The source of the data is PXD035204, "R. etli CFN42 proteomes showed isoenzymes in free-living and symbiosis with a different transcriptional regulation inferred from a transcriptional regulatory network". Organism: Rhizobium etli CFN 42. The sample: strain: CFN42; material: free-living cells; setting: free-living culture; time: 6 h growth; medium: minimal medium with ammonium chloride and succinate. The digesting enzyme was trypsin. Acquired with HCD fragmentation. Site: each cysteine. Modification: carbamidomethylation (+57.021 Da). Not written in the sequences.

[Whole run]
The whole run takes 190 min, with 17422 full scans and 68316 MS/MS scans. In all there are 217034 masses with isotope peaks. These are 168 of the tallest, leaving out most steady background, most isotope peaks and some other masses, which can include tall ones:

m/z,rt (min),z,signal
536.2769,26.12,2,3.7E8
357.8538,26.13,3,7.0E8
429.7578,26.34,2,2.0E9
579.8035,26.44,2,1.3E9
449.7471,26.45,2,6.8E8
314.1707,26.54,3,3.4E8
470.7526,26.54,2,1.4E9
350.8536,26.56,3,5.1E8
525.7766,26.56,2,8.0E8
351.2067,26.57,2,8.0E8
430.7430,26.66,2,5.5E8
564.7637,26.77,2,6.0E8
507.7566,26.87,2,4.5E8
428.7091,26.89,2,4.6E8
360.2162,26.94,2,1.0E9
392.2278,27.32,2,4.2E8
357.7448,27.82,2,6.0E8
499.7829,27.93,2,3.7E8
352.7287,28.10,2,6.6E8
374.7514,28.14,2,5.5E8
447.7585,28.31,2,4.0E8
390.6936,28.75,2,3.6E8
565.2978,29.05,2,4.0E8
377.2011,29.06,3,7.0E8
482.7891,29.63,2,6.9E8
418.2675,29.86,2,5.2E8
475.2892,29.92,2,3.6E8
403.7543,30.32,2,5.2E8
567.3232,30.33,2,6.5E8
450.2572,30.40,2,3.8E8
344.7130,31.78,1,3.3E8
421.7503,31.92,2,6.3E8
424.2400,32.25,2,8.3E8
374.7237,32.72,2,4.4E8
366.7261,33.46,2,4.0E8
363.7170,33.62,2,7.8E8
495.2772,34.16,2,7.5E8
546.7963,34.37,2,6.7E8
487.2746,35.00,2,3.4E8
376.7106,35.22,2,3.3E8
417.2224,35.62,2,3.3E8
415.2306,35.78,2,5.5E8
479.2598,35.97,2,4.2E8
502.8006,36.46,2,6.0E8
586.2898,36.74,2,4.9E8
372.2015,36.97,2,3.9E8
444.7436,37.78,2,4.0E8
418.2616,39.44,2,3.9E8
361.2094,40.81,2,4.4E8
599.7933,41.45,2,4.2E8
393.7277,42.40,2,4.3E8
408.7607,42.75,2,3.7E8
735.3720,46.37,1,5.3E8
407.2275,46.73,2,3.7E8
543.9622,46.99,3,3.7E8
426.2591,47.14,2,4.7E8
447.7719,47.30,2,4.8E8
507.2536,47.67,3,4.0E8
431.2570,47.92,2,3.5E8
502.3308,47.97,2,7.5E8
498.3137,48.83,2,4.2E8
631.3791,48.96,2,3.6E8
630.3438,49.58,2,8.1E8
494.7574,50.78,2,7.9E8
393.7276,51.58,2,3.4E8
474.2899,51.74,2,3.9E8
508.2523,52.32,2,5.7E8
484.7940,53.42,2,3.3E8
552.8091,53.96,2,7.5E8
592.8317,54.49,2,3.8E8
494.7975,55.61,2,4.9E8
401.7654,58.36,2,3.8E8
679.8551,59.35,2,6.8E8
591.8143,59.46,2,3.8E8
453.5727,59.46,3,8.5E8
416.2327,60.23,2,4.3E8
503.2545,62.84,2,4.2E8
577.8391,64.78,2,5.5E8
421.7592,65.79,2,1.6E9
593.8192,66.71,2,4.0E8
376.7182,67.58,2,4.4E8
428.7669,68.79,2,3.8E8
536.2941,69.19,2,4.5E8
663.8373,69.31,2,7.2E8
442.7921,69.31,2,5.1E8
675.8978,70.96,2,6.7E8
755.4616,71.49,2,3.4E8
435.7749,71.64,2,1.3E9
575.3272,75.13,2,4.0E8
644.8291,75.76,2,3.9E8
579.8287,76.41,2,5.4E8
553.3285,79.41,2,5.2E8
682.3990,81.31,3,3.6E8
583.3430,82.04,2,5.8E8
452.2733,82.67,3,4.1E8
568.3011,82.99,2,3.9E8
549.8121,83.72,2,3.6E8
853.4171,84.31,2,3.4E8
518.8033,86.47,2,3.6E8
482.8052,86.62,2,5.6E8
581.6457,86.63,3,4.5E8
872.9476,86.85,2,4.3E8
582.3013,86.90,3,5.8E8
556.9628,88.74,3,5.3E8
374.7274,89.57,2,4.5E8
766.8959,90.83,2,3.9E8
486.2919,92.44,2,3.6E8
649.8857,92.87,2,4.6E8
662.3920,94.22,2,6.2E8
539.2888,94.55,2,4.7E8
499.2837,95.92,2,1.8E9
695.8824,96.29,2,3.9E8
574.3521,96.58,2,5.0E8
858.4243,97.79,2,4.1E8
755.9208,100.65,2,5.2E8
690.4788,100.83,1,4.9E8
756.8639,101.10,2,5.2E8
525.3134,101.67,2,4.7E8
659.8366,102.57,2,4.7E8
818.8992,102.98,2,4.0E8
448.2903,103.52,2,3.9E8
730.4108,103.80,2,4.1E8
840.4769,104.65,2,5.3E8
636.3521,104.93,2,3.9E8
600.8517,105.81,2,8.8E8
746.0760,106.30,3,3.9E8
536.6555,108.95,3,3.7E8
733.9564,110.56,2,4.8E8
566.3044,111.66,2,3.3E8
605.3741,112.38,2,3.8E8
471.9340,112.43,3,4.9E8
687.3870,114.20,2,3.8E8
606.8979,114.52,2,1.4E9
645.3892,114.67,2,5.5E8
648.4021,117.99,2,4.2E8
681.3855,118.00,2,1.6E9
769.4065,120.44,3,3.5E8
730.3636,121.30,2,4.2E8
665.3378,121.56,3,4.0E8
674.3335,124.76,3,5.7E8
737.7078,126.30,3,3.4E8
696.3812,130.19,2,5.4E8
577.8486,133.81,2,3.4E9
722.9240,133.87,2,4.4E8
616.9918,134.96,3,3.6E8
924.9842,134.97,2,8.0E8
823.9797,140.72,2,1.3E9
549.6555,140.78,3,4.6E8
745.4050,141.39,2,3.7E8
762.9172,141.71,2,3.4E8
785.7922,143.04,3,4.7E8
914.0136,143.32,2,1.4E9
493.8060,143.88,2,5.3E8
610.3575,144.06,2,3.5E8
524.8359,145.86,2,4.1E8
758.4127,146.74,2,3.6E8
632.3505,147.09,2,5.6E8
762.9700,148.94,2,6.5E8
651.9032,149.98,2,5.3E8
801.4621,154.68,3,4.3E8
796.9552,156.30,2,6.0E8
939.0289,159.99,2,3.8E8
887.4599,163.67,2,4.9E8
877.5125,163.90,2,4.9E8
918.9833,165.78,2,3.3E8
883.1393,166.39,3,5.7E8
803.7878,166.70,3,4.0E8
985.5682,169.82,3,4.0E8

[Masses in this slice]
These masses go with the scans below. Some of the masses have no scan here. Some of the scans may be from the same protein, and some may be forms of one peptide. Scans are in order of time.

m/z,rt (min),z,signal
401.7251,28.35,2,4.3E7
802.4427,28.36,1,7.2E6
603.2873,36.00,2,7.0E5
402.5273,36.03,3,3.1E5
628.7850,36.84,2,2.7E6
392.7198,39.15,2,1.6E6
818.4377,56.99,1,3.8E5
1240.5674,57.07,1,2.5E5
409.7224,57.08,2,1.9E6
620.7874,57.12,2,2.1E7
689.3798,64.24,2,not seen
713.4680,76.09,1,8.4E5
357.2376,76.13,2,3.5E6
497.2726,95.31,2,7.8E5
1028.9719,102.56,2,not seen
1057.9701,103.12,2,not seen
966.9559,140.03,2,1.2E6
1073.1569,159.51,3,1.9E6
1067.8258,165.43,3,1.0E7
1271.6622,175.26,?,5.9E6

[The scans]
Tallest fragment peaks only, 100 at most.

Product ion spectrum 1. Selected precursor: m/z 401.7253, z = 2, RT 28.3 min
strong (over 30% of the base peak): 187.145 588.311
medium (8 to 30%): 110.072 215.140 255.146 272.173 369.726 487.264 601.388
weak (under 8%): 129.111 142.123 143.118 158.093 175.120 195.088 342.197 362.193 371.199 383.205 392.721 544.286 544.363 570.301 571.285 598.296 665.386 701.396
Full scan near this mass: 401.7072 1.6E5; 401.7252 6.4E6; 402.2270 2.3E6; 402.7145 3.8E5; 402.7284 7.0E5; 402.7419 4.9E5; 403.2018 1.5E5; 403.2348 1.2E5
Rank 1: TITSQPR
Probability correct: 0.99
Not ruled out: none found
Explained peaks:
* 175.120 = y(1)
* 272.173 = y(2)
* 487.264 = y(4)
* 588.311 = y(5)
* 701.396 = y(6)
* 215.140 = b(2)
* 158.093 = y(1)-NH3
* 255.146 = y(2)-NH3
* 383.205 = y(3)-NH3
* 570.301 = y(5)-H2O
* 571.285 = y(5)-NH3
* 342.197 = y(6)-H2O²⁺
* 187.145 = a(2)
* 392.721 = prec-H2O²⁺

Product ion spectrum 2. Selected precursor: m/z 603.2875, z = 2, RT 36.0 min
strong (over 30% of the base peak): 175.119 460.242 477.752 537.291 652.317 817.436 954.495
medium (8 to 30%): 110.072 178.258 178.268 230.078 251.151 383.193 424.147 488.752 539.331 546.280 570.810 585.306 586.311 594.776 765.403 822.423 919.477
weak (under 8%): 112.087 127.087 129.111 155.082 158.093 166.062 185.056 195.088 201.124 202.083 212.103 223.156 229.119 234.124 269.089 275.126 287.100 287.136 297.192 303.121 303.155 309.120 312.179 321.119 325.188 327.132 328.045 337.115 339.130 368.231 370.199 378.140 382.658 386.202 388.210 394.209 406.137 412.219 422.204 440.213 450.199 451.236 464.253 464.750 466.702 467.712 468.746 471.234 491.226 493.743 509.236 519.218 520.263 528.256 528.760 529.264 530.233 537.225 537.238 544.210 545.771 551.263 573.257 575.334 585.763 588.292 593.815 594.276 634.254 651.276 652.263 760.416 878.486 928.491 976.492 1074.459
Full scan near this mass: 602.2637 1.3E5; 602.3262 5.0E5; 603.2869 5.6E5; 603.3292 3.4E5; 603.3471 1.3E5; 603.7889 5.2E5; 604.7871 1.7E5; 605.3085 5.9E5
Rank 1: DNGPGIDPQHR
Probability correct: 0.99
Not ruled out: none found
Explained peaks:
* 175.119 = y(1)
* 312.179 = y(2)
* 537.291 = y(4)
* 652.317 = y(5)
* 765.403 = y(6)
* 822.423 = y(7)
* 919.477 = y(8)
* 460.242 = y(8)²⁺
* 976.492 = y(9)
* 488.752 = y(9)²⁺
* 545.771 = y(10)²⁺
* 230.078 = b(2)
* 287.100 = b(3)
* 158.093 = y(1)-NH3
* 520.263 = y(4)-NH3
* 451.236 = y(8)-H2O²⁺
* 269.089 = b(3)-H2O
* 424.147 = b(5)-NH3
* 651.276 = b(7)-H2O
* 652.263 = b(7)-NH3
* 202.083 = a(2)
* 594.276 = prec-H2O²⁺
* 594.776 = prec-NH3²⁺
* 127.087 = int(GP-CO)
* 155.082 = int(GP)
* 201.124 = int(ID-CO)
* 212.103 = int(GPG)
* 229.119 = int(ID)
* 325.188 = int(GPGI)
* 383.193 = int(PGID)
* 110.072 = imm(H)
* 112.087 = imm(R-NH3)
Probable co-eluting peptide: LHHGGQVGLMR [z=2] - b(2) 251.151, b(3) 388.210, y(5) 575.334, y(7) 760.416, y(8) 817.436, y(9) 954.495

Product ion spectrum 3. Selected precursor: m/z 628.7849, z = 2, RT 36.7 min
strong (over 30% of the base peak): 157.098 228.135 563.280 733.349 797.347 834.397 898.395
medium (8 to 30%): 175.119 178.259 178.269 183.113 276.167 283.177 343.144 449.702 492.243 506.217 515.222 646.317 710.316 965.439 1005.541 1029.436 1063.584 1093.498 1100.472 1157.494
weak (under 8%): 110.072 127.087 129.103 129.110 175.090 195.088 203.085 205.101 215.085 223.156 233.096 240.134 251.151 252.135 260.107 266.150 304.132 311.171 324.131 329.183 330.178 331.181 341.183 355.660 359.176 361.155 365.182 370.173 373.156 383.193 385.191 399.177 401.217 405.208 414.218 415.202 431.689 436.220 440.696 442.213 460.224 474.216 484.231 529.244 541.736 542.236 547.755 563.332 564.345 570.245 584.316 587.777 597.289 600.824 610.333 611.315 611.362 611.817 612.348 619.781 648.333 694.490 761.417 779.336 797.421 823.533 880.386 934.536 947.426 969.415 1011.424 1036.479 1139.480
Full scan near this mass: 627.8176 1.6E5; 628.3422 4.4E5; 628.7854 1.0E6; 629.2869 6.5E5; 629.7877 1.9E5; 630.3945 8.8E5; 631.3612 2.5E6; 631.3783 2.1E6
Rank 1: VGAMTSM(+15.99)ASETR
Probability correct: 0.99
Not ruled out: none found
Explained peaks:
* 175.119 = y(1)
* 276.167 = y(2)
* 405.208 = y(3)
* 492.243 = y(4)
* 563.280 = y(5)
* 710.316 = y(6)
* 355.660 = y(6)²⁺
* 797.347 = y(7)
* 399.177 = y(7)²⁺
* 898.395 = y(8)
* 449.702 = y(8)²⁺
* 1029.436 = y(9)
* 515.222 = y(9)²⁺
* 1100.472 = y(10)
* 1157.494 = y(11)
* 157.098 = b(2)
* 228.135 = b(3)
* 359.176 = b(4)
* 460.224 = b(5)
* 646.317 = y(6)-CH4SO
* 733.349 = y(7)-CH4SO
* 779.336 = y(7)-H2O
* 834.397 = y(8)-CH4SO
* 880.386 = y(8)-H2O
* 440.696 = y(8)-H2O²⁺
* 965.439 = y(9)-CH4SO
* 1011.424 = y(9)-H2O
* 506.217 = y(9)-H2O²⁺
* 1036.479 = y(10)-CH4SO
* 541.736 = y(10)-H2O²⁺
* 1093.498 = y(11)-CH4SO
* 1139.480 = y(11)-H2O
* 570.245 = y(11)-H2O²⁺
* 442.213 = b(5)-H2O
* 529.244 = b(6)-H2O
* 129.103 = a(2)
* 331.181 = a(4)
* 619.781 = prec-H2O²⁺
* 175.090 = int(AM-CO)
* 203.085 = int(AM)
* 205.101 = int(MT-CO)
* 215.085 = int(MT-H2O)
* 233.096 = int(MT)
* 260.107 = int(GAM)
* 304.132 = int(AMT)
* 361.155 = int(GAMT)
* 542.236 = y(10)-H2O²⁺ isotope

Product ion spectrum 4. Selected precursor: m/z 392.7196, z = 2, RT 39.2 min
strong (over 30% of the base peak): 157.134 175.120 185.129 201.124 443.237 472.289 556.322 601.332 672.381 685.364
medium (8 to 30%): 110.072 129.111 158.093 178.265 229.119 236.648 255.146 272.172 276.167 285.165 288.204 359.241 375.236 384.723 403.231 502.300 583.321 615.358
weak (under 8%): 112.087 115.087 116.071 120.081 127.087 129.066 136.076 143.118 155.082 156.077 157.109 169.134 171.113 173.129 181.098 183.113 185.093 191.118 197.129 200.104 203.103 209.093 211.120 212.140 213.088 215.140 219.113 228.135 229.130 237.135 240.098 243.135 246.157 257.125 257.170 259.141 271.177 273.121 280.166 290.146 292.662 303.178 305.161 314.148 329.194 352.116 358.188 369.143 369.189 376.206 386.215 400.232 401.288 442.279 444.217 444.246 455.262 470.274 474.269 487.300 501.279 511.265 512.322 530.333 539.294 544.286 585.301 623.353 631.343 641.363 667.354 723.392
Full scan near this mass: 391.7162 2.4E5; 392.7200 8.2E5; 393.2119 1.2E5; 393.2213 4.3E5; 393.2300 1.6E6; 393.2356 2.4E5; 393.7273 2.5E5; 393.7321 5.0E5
Rank 1: VELGNPR
Probability correct: 0.95
Not ruled out: none found
Explained peaks:
* 175.120 = y(1)
* 272.172 = y(2)
* 386.215 = y(3)
* 443.237 = y(4)
* 556.322 = y(5)
* 685.364 = y(6)
* 229.119 = b(2)
* 157.109 = y(1)-H2O
* 158.093 = y(1)-NH3
* 255.146 = y(2)-NH3
* 369.189 = y(3)-NH3
* 539.294 = y(5)-NH3
* 667.354 = y(6)-H2O
* 201.124 = a(2)
* 112.087 = imm(R-NH3)

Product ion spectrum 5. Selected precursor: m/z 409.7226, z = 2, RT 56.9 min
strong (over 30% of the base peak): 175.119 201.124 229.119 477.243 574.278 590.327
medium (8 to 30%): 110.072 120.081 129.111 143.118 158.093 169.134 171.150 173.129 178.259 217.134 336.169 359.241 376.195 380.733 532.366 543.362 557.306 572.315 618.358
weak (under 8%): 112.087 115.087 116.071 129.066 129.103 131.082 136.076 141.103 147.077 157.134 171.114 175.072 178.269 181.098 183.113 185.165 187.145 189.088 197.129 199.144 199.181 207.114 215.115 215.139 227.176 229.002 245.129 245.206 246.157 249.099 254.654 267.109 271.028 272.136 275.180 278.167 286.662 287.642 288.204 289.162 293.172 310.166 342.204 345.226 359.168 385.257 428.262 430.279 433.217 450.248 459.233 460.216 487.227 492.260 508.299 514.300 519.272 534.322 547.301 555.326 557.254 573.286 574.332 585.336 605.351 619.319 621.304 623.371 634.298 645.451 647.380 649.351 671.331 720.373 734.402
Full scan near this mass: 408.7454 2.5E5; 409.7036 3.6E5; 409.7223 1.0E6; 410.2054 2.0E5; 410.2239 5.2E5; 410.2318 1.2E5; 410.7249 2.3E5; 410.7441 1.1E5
Rank 1: DLLTSGGR
Probability correct: 0.99
Not ruled out: none found
Explained peaks:
* 175.119 = y(1)
* 289.162 = y(3)
* 376.195 = y(4)
* 477.243 = y(5)
* 590.327 = y(6)
* 229.119 = b(2)
* 342.204 = b(3)
* 158.093 = y(1)-NH3
* 215.115 = y(2)-NH3
* 272.136 = y(3)-NH3
* 359.168 = y(4)-NH3
* 459.233 = y(5)-H2O
* 460.216 = y(5)-NH3
* 572.315 = y(6)-H2O
* 286.662 = y(6)-H2O²⁺
* 201.124 = a(2)
* 187.145 = int(LT-CO)
* 189.088 = int(TS)
* 197.129 = int(LT-H2O)
* 199.181 = int(LL-CO)
* 215.139 = int(LT)
* 227.176 = int(LL)
* 112.087 = imm(R-NH3)

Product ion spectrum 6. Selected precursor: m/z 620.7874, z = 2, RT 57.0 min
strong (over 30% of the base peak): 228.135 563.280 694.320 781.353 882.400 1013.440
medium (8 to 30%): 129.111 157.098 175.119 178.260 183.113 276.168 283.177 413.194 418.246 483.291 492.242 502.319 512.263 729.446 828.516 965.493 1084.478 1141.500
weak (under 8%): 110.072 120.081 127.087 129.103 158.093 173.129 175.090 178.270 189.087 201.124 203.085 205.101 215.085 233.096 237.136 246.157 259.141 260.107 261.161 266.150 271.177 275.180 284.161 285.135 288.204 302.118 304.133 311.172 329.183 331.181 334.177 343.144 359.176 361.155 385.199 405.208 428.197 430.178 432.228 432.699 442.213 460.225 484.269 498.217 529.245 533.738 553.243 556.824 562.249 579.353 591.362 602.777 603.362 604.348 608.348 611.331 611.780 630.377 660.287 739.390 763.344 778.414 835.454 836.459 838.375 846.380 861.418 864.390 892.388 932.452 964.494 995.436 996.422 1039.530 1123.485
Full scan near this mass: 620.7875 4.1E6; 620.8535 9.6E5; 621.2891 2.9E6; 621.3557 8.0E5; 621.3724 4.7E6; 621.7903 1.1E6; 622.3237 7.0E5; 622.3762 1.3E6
Relative to scan 3, this peptide measures about 15.99 Da lighter. Recurring here: that scan's b(3), b(4), b(5), y(1), y(2), y(3), y(4) and y(5). Shifted by that mass: scan 3's y(6) to 694.320, y(7) to 781.353, y(8) to 882.400, y(9) to 1013.440, y(10) to 1084.478.
Rank 1: VGAMTSMASETR
Probability correct: 0.99
Not ruled out: none found
Explained peaks:
* 175.119 = y(1)
* 276.168 = y(2)
* 405.208 = y(3)
* 492.242 = y(4)
* 563.280 = y(5)
* 694.320 = y(6)
* 781.353 = y(7)
* 882.400 = y(8)
* 1013.440 = y(9)
* 1084.478 = y(10)
* 1141.500 = y(11)
* 157.098 = b(2)
* 228.135 = b(3)
* 359.176 = b(4)
* 460.225 = b(5)
* 158.093 = y(1)-NH3
* 259.141 = y(2)-NH3
* 763.344 = y(7)-H2O
* 864.390 = y(8)-H2O
* 432.699 = y(8)-H2O²⁺
* 995.436 = y(9)-H2O
* 996.422 = y(9)-NH3
* 498.217 = y(9)-H2O²⁺
* 533.738 = y(10)-H2O²⁺
* 1123.485 = y(11)-H2O
* 562.249 = y(11)-H2O²⁺
* 442.213 = b(5)-H2O
* 529.245 = b(6)-H2O
* 660.287 = b(7)-H2O
* 129.103 = a(2)
* 331.181 = a(4)
* 432.228 = a(5)
* 611.780 = prec-H2O²⁺
* 175.090 = int(AM-CO)
* 189.087 = int(TS)
* 203.085 = int(AM)
* 205.101 = int(MT-CO)
* 215.085 = int(MT-H2O)
* 233.096 = int(MT)
* 260.107 = int(GAM)
* 304.133 = int(AMT)
* 361.155 = int(GAMT)

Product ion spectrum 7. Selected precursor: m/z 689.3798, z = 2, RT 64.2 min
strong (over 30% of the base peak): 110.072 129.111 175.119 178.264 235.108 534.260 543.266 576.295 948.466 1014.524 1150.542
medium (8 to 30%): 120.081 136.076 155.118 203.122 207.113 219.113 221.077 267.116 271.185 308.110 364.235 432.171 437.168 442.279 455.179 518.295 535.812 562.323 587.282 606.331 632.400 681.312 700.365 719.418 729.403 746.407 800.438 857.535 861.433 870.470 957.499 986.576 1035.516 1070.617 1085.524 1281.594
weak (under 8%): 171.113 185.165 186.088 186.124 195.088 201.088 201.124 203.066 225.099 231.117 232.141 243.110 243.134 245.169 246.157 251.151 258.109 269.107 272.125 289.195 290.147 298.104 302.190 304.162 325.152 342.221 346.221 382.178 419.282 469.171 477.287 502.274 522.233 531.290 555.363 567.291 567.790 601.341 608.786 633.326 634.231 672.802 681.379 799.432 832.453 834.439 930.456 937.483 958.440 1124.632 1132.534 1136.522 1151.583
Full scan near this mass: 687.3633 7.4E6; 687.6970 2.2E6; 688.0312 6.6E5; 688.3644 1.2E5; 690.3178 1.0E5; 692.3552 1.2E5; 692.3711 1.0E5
Rank 1: ILHGSAVLPAEDR
Probability correct: 0.99
Not ruled out: none found
Explained peaks:
* 175.119 = y(1)
* 290.147 = y(2)
* 587.282 = y(5)
* 700.365 = y(6)
* 799.432 = y(7)
* 870.470 = y(8)
* 957.499 = y(9)
* 1014.524 = y(10)
* 1151.583 = y(11)
* 576.295 = y(11)²⁺
* 364.235 = b(3)
* 567.291 = y(11)-H2O²⁺
* 346.221 = b(3)-H2O
* 110.072 = imm(H)
* 567.790 = y(11)-H2O²⁺ isotope
Probable co-eluting peptide: YMHSDIDTLER [z=2] - y(2) 304.162, b(3) 432.171, y(4) 518.295, y(5) 633.326, b(5) 634.231, y(6) 746.407, y(7) 861.433, y(8) 948.466, y(9) 1085.524

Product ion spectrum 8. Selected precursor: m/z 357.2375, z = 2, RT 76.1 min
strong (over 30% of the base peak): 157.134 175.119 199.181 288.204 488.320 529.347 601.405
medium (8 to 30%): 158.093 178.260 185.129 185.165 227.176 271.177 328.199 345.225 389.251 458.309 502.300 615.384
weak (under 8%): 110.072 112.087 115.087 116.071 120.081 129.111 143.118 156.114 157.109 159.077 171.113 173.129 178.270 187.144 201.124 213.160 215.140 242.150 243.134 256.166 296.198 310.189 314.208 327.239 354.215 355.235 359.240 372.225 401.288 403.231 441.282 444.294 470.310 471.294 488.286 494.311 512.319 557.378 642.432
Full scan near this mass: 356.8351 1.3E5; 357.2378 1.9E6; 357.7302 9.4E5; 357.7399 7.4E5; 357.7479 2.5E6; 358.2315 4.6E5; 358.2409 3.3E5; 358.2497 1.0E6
Rank 1: AIALGIR
Probability correct: 0.95
Not ruled out: none found
Explained peaks:
* 175.119 = y(1)
* 288.204 = y(2)
* 345.225 = y(3)
* 458.309 = y(4)
* 529.347 = y(5)
* 642.432 = y(6)
* 185.129 = b(2)
* 256.166 = b(3)
* 157.109 = y(1)-H2O
* 158.093 = y(1)-NH3
* 271.177 = y(2)-NH3
* 328.199 = y(3)-NH3
* 441.282 = y(4)-NH3
* 512.319 = y(5)-NH3
* 157.134 = a(2)
* 143.118 = int(LG-CO)
* 171.113 = int(LG)
* 242.150 = int(ALG)
* 355.235 = int(IALG)
* 112.087 = imm(R-NH3)

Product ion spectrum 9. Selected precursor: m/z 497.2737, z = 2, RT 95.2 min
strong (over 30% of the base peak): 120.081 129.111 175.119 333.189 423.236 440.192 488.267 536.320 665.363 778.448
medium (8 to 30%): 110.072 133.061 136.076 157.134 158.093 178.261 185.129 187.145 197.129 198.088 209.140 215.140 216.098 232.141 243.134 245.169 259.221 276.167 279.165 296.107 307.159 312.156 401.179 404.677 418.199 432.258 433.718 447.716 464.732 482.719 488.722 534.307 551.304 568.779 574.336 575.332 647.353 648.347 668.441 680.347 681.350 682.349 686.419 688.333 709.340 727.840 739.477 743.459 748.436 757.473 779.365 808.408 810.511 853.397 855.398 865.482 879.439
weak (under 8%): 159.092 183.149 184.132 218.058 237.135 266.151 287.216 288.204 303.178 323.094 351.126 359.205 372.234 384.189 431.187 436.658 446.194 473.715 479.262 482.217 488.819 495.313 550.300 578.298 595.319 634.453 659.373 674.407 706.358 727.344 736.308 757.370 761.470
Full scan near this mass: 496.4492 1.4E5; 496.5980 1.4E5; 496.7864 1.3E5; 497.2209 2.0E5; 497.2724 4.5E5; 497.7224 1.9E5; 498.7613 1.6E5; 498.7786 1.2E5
Rank 1: QSLEIFTR
Probability correct: 0.99
Not ruled out: none found
Explained peaks:
* 175.119 = y(1)
* 276.167 = y(2)
* 423.236 = y(3)
* 536.320 = y(4)
* 665.363 = y(5)
* 333.189 = y(5)²⁺
* 778.448 = y(6)
* 865.482 = y(7)
* 216.098 = b(2)
* 158.093 = y(1)-NH3
* 647.353 = y(5)-H2O
* 198.088 = b(2)-H2O
* 312.156 = b(3)-NH3
* 488.267 = prec-H2O²⁺
* 120.081 = imm(F)

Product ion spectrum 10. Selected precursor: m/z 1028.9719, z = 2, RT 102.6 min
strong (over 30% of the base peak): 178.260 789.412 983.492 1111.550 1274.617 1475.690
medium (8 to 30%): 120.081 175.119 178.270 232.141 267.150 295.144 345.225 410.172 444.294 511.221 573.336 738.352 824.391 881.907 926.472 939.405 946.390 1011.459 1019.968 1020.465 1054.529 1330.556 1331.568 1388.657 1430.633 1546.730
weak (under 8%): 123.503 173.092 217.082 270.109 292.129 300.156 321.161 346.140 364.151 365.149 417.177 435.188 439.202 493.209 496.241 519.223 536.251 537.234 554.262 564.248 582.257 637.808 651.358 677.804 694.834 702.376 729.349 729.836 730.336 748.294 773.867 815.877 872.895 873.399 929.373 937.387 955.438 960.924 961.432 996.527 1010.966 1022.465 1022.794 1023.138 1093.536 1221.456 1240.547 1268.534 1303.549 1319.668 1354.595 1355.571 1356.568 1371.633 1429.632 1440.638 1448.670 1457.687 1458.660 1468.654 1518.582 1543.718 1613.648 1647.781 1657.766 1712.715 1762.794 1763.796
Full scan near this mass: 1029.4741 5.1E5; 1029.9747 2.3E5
Rank 1: FFDTASNYGAGHSEEVLGR
Probability correct: 0.99
Not ruled out: none found
Explained peaks:
* 175.119 = y(1)
* 232.141 = y(2)
* 345.225 = y(3)
* 444.294 = y(4)
* 573.336 = y(5)
* 702.376 = y(6)
* 789.412 = y(7)
* 926.472 = y(8)
* 983.492 = y(9)
* 1054.529 = y(10)
* 1111.550 = y(11)
* 1274.617 = y(12)
* 637.808 = y(12)²⁺
* 1388.657 = y(13)
* 694.834 = y(13)²⁺
* 1475.690 = y(14)
* 738.352 = y(14)²⁺
* 1546.730 = y(15)
* 773.867 = y(15)²⁺
* 1647.781 = y(16)
* 824.391 = y(16)²⁺
* 1762.794 = y(17)
* 881.907 = y(17)²⁺
* 955.438 = y(18)²⁺
* 295.144 = b(2)
* 410.172 = b(3)
* 511.221 = b(4)
* 582.257 = b(5)
* 946.390 = b(8)
* 1268.534 = b(12)
* 1355.571 = b(13)
* 1613.648 = b(15)
* 1712.715 = b(16)
* 1093.536 = y(11)-H2O
* 1371.633 = y(13)-NH3
* 1457.687 = y(14)-H2O
* 1458.660 = y(14)-NH3
* 729.349 = y(14)-H2O²⁺
* 729.836 = y(14)-NH3²⁺
* 815.877 = y(16)-NH3²⁺
* 872.895 = y(17)-H2O²⁺
* 873.399 = y(17)-NH3²⁺
* 493.209 = b(4)-H2O
* 564.248 = b(5)-H2O
* 929.373 = b(8)-NH3
* 267.150 = a(2)
* 554.262 = a(5)
* 1240.547 = a(12)
* 1019.968 = prec-H2O²⁺
* 1020.465 = prec-NH3²⁺
* 173.092 = int(TA)
* 217.082 = int(DT)
* 292.129 = int(YGA)
* 346.140 = int(FDT-H2O)
* 364.151 = int(FDT)
* 365.149 = int(SNY)
* 435.188 = int(FDTA)
* 120.081 = imm(F)
* 730.336 = y(14)-NH3²⁺ isotope
* 1356.568 = b(13) isotope
* 1763.796 = y(17) isotope

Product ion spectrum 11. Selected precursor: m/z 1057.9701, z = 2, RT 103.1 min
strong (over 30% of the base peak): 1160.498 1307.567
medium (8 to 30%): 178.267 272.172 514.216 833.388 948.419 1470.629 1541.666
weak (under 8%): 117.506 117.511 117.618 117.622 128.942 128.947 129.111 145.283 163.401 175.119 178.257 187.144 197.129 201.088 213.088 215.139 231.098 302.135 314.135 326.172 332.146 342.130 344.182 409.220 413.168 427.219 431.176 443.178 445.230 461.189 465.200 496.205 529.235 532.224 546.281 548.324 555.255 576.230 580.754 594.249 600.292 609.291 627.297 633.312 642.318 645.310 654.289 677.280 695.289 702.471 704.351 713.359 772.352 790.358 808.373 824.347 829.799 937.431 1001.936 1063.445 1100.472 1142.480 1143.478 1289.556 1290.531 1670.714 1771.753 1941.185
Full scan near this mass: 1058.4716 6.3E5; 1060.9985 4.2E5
Rank 1: ITETEAYFPDDEASHSFR
Probability correct: 0.99
Not ruled out: none found
Explained peaks:
* 175.119 = y(1)
* 409.220 = y(3)
* 546.281 = y(4)
* 633.312 = y(5)
* 704.351 = y(6)
* 833.388 = y(7)
* 948.419 = y(8)
* 1063.445 = y(9)
* 532.224 = y(9)²⁺
* 1160.498 = y(10)
* 580.754 = y(10)²⁺
* 1307.567 = y(11)
* 654.289 = y(11)²⁺
* 1470.629 = y(12)
* 1541.666 = y(13)
* 1670.714 = y(14)
* 1771.753 = y(15)
* 215.139 = b(2)
* 344.182 = b(3)
* 445.230 = b(4)
* 645.310 = b(6)
* 808.373 = b(7)
* 1142.480 = y(10)-H2O
* 1143.478 = y(10)-NH3
* 1289.556 = y(11)-H2O
* 1290.531 = y(11)-NH3
* 197.129 = b(2)-H2O
* 326.172 = b(3)-H2O
* 427.219 = b(4)-H2O
* 627.297 = b(6)-H2O
* 790.358 = b(7)-H2O
* 937.431 = b(8)-H2O
* 187.144 = a(2)
* 201.088 = int(EA)
* 213.088 = int(PD)
* 231.098 = int(TE)
* 302.135 = int(TEA)
* 314.135 = int(TET-H2O)
* 332.146 = int(TET)
* 431.176 = int(ETEA)
* 461.189 = int(TETE)
* 465.200 = int(TEAY)

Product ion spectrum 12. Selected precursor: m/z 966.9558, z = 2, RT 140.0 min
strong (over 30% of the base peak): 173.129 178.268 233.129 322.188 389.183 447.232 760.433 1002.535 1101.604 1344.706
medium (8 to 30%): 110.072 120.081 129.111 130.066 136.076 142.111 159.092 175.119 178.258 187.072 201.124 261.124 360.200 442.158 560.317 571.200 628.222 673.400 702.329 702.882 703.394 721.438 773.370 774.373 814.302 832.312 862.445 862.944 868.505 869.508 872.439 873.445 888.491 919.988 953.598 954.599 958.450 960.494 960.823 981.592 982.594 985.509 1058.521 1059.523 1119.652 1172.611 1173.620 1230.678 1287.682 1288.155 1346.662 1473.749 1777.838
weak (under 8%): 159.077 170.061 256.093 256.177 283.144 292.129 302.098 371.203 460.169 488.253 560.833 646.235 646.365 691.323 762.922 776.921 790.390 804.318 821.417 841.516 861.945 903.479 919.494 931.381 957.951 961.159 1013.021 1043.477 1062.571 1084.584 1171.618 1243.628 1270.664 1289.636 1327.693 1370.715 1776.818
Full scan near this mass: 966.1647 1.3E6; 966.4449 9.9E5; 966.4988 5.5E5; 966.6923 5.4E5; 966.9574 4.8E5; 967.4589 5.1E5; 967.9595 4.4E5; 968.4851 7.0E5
Rank 1: DADGTEGWVNQSLLSGQR
Probability correct: 0.99
Not ruled out: none found
Explained peaks:
* 175.119 = y(1)
* 360.200 = y(3)
* 447.232 = y(4)
* 560.317 = y(5)
* 673.400 = y(6)
* 760.433 = y(7)
* 888.491 = y(8)
* 1002.535 = y(9)
* 1101.604 = y(10)
* 1287.682 = y(11)
* 1344.706 = y(12)
* 1473.749 = y(13)
* 187.072 = b(2)
* 302.098 = b(3)
* 460.169 = b(5)
* 646.235 = b(7)
* 832.312 = b(8)
* 931.381 = b(9)
* 985.509 = y(9)-NH3
* 1084.584 = y(10)-NH3
* 1270.664 = y(11)-NH3
* 442.158 = b(5)-H2O
* 571.200 = b(6)-H2O
* 628.222 = b(7)-H2O
* 814.302 = b(8)-H2O
* 159.077 = a(2)
* 804.318 = a(8)
* 957.951 = prec-H2O²⁺
* 958.450 = prec-NH3²⁺
* 173.129 = int(SL-CO)
* 201.124 = int(SL)
* 159.092 = imm(W)

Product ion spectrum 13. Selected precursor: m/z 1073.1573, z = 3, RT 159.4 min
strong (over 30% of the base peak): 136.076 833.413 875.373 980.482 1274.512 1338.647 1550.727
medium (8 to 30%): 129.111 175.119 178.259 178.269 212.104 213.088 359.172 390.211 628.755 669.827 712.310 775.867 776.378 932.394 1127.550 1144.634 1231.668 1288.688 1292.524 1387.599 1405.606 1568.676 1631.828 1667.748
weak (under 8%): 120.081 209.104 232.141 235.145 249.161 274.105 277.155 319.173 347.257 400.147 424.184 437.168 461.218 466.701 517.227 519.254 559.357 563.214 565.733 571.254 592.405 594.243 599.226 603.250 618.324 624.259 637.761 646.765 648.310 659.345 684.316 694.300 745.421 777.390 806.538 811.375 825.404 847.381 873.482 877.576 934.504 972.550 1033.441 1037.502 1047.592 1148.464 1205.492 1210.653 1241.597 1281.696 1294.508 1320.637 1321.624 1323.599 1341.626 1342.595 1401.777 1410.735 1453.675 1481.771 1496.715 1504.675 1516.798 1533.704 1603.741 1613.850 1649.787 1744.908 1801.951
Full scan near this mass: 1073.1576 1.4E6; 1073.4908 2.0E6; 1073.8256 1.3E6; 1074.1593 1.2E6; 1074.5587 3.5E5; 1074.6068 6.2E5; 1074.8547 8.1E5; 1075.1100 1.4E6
Rank 1: HANM(+15.99)ELYGTDGSLYVPDPNFFGGTVEASGR
Probability correct: 0.99
Not ruled out: none found
Explained peaks:
* 175.119 = y(1)
* 232.141 = y(2)
* 319.173 = y(3)
* 390.211 = y(4)
* 519.254 = y(5)
* 618.324 = y(6)
* 833.413 = y(9)
* 980.482 = y(10)
* 1127.550 = y(11)
* 1241.597 = y(12)
* 1338.647 = y(13)
* 669.827 = y(13)²⁺
* 1453.675 = y(14)
* 1550.727 = y(15)
* 775.867 = y(15)²⁺
* 1649.787 = y(16)
* 825.404 = y(16)²⁺
* 209.104 = b(2)
* 599.226 = b(5)
* 712.310 = b(6)
* 875.373 = b(7)
* 932.394 = b(8)
* 466.701 = b(8)²⁺
* 1033.441 = b(9)
* 517.227 = b(9)²⁺
* 1148.464 = b(10)
* 1205.492 = b(11)
* 603.250 = b(11)²⁺
* 1292.524 = b(12)
* 646.765 = b(12)²⁺
* 1405.606 = b(13)
* 1568.676 = b(14)
* 1667.748 = b(15)
* 1320.637 = y(13)-H2O
* 1321.624 = y(13)-NH3
* 1533.704 = y(15)-NH3
* 648.310 = b(6)-CH4SO
* 694.300 = b(6)-H2O
* 811.375 = b(7)-CH4SO
* 565.733 = b(10)-H2O²⁺
* 594.243 = b(11)-H2O²⁺
* 1274.512 = b(12)-H2O
* 637.761 = b(12)-H2O²⁺
* 1387.599 = b(13)-H2O
* 1504.675 = b(14)-CH4SO
* 1603.741 = b(15)-CH4SO
* 684.316 = a(6)
* 847.381 = a(7)
* 212.104 = int(PN)
* 213.088 = int(PD)
* 249.161 = int(LY-CO)
* 274.105 = int(GTD)
* 277.155 = int(LY)
* 359.172 = int(PNF)
* 424.184 = int(PDPN)
* 437.168 = int(YGTD)
* 571.254 = int(PDPNF)
* 120.081 = imm(F)
* 136.076 = imm(Y)

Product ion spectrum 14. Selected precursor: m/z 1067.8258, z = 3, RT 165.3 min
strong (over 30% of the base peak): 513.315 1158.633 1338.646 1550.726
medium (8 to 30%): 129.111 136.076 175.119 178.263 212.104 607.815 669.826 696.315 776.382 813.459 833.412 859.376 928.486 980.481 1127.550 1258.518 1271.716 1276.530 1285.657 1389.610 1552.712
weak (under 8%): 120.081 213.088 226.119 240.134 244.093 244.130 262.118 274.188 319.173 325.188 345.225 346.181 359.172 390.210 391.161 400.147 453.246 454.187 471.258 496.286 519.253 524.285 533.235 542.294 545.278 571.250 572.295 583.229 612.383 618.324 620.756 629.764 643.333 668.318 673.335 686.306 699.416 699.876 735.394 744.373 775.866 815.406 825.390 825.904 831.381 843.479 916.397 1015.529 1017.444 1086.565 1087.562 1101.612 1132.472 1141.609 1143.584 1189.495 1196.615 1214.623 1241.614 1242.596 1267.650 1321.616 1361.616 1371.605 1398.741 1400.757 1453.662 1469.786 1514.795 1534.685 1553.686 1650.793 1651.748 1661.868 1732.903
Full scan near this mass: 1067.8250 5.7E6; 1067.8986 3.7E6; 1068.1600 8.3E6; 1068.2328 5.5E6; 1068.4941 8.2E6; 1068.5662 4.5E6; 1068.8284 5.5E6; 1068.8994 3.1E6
Against scan 13, the neutral mass is about 15.99 Da lighter. The peaks in common include scan 13's y(9), y(10), y(11), y(13), y(13)²⁺, y(14), y(15) and y(15)²⁺. Moved by the same mass: scan 13's b(5) to 583.229, b(6) to 696.315, b(7) to 859.376, b(8) to 916.397, b(9) to 1017.444.
Rank 1: HANMELYGTDGSLYVPDPNFFGGTVEASGR
Probability correct: 0.99
Not ruled out: none found
Explained peaks:
* 175.119 = y(1)
* 319.173 = y(3)
* 390.210 = y(4)
* 519.253 = y(5)
* 618.324 = y(6)
* 833.412 = y(9)
* 980.481 = y(10)
* 1127.550 = y(11)
* 1338.646 = y(13)
* 669.826 = y(13)²⁺
* 1453.662 = y(14)
* 1550.726 = y(15)
* 775.866 = y(15)²⁺
* 454.187 = b(4)
* 583.229 = b(5)
* 696.315 = b(6)
* 859.376 = b(7)
* 916.397 = b(8)
* 1017.444 = b(9)
* 1132.472 = b(10)
* 1189.495 = b(11)
* 1276.530 = b(12)
* 1389.610 = b(13)
* 1651.748 = b(15)
* 815.406 = y(9)-H2O
* 1321.616 = y(13)-NH3
* 1258.518 = b(12)-H2O
* 629.764 = b(12)-H2O²⁺
* 1371.605 = b(13)-H2O
* 686.306 = b(13)-H2O²⁺
* 668.318 = a(6)
* 831.381 = a(7)
* 1361.616 = a(13)
* 212.104 = int(PN)
* 213.088 = int(PD)
* 262.118 = int(NF)
* 359.172 = int(PNF)
* 571.250 = int(PDPNF)
* 120.081 = imm(F)
* 136.076 = imm(Y)

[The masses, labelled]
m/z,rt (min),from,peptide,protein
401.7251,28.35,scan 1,TITSQPR,Probable oxidoreductase protein (Q2K7F4)
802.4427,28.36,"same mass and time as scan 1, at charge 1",TITSQPR,Probable oxidoreductase protein (Q2K7F4)
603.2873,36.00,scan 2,DNGPGIDPQHR,histidine kinase (Q2KCJ6)
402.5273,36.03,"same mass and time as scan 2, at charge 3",DNGPGIDPQHR,histidine kinase (Q2KCJ6)
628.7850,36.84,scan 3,VGAMTSM(+15.99)ASETR,Probable oxidoreductase protein (Q2K7F4)
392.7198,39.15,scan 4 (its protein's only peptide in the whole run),VELGNPR,Hypothetical conserved protein (Q2KB45) (rests on one peptide)
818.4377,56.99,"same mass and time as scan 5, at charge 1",DLLTSGGR,Oxidoreductase protein (Q2KAD8)
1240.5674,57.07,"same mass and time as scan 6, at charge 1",VGAMTSMASETR,Probable oxidoreductase protein (Q2K7F4)
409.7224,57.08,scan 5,DLLTSGGR,Oxidoreductase protein (Q2KAD8)
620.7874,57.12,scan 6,VGAMTSMASETR,Probable oxidoreductase protein (Q2K7F4)
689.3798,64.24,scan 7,ILHGSAVLPAEDR,histidine kinase (Q2KCJ6)
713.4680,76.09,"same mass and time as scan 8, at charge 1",AIALGIR,Oxidoreductase protein (Q2KAD8)
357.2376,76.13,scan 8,AIALGIR,Oxidoreductase protein (Q2KAD8)
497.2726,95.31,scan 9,QSLEIFTR,histidine kinase (Q2KCJ6)
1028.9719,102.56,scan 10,FFDTASNYGAGHSEEVLGR,Oxidoreductase protein (Q2KAD8)
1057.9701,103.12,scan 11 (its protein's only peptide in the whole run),ITETEAYFPDDEASHSFR,RHE_CH03355 (rests on one peptide)
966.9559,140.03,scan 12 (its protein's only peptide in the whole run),DADGTEGWVNQSLLSGQR,Hypothetical conserved protein (Q2KDX5) (rests on one peptide)
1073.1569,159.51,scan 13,HANM(+15.99)ELYGTDGSLYVPDPNFFGGTVEASGR,Probable oxidoreductase protein (Q2K7F4)
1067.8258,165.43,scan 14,HANMELYGTDGSLYVPDPNFFGGTVEASGR,Probable oxidoreductase protein (Q2K7F4)
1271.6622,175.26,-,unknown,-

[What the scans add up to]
- Scans 1, 3, 6, 13 and 14: 3 peptides of Probable oxidoreductase protein (RHE_CH02455, Q2K7F4). These scans cover residues 196-214 and 252-281 of its 377 residues.
- Scans 2, 7 and 9: 3 peptides of histidine kinase (RHE_CH00624, Q2KCJ6). These scans cover residues 138-145, 164-176 and 291-301 of its 531 residues.
- Scans 5, 8 and 10: 3 peptides of Oxidoreductase protein (RHE_CH01395, Q2KAD8). These scans cover residues 57-82 and 268-275 of its 331 residues.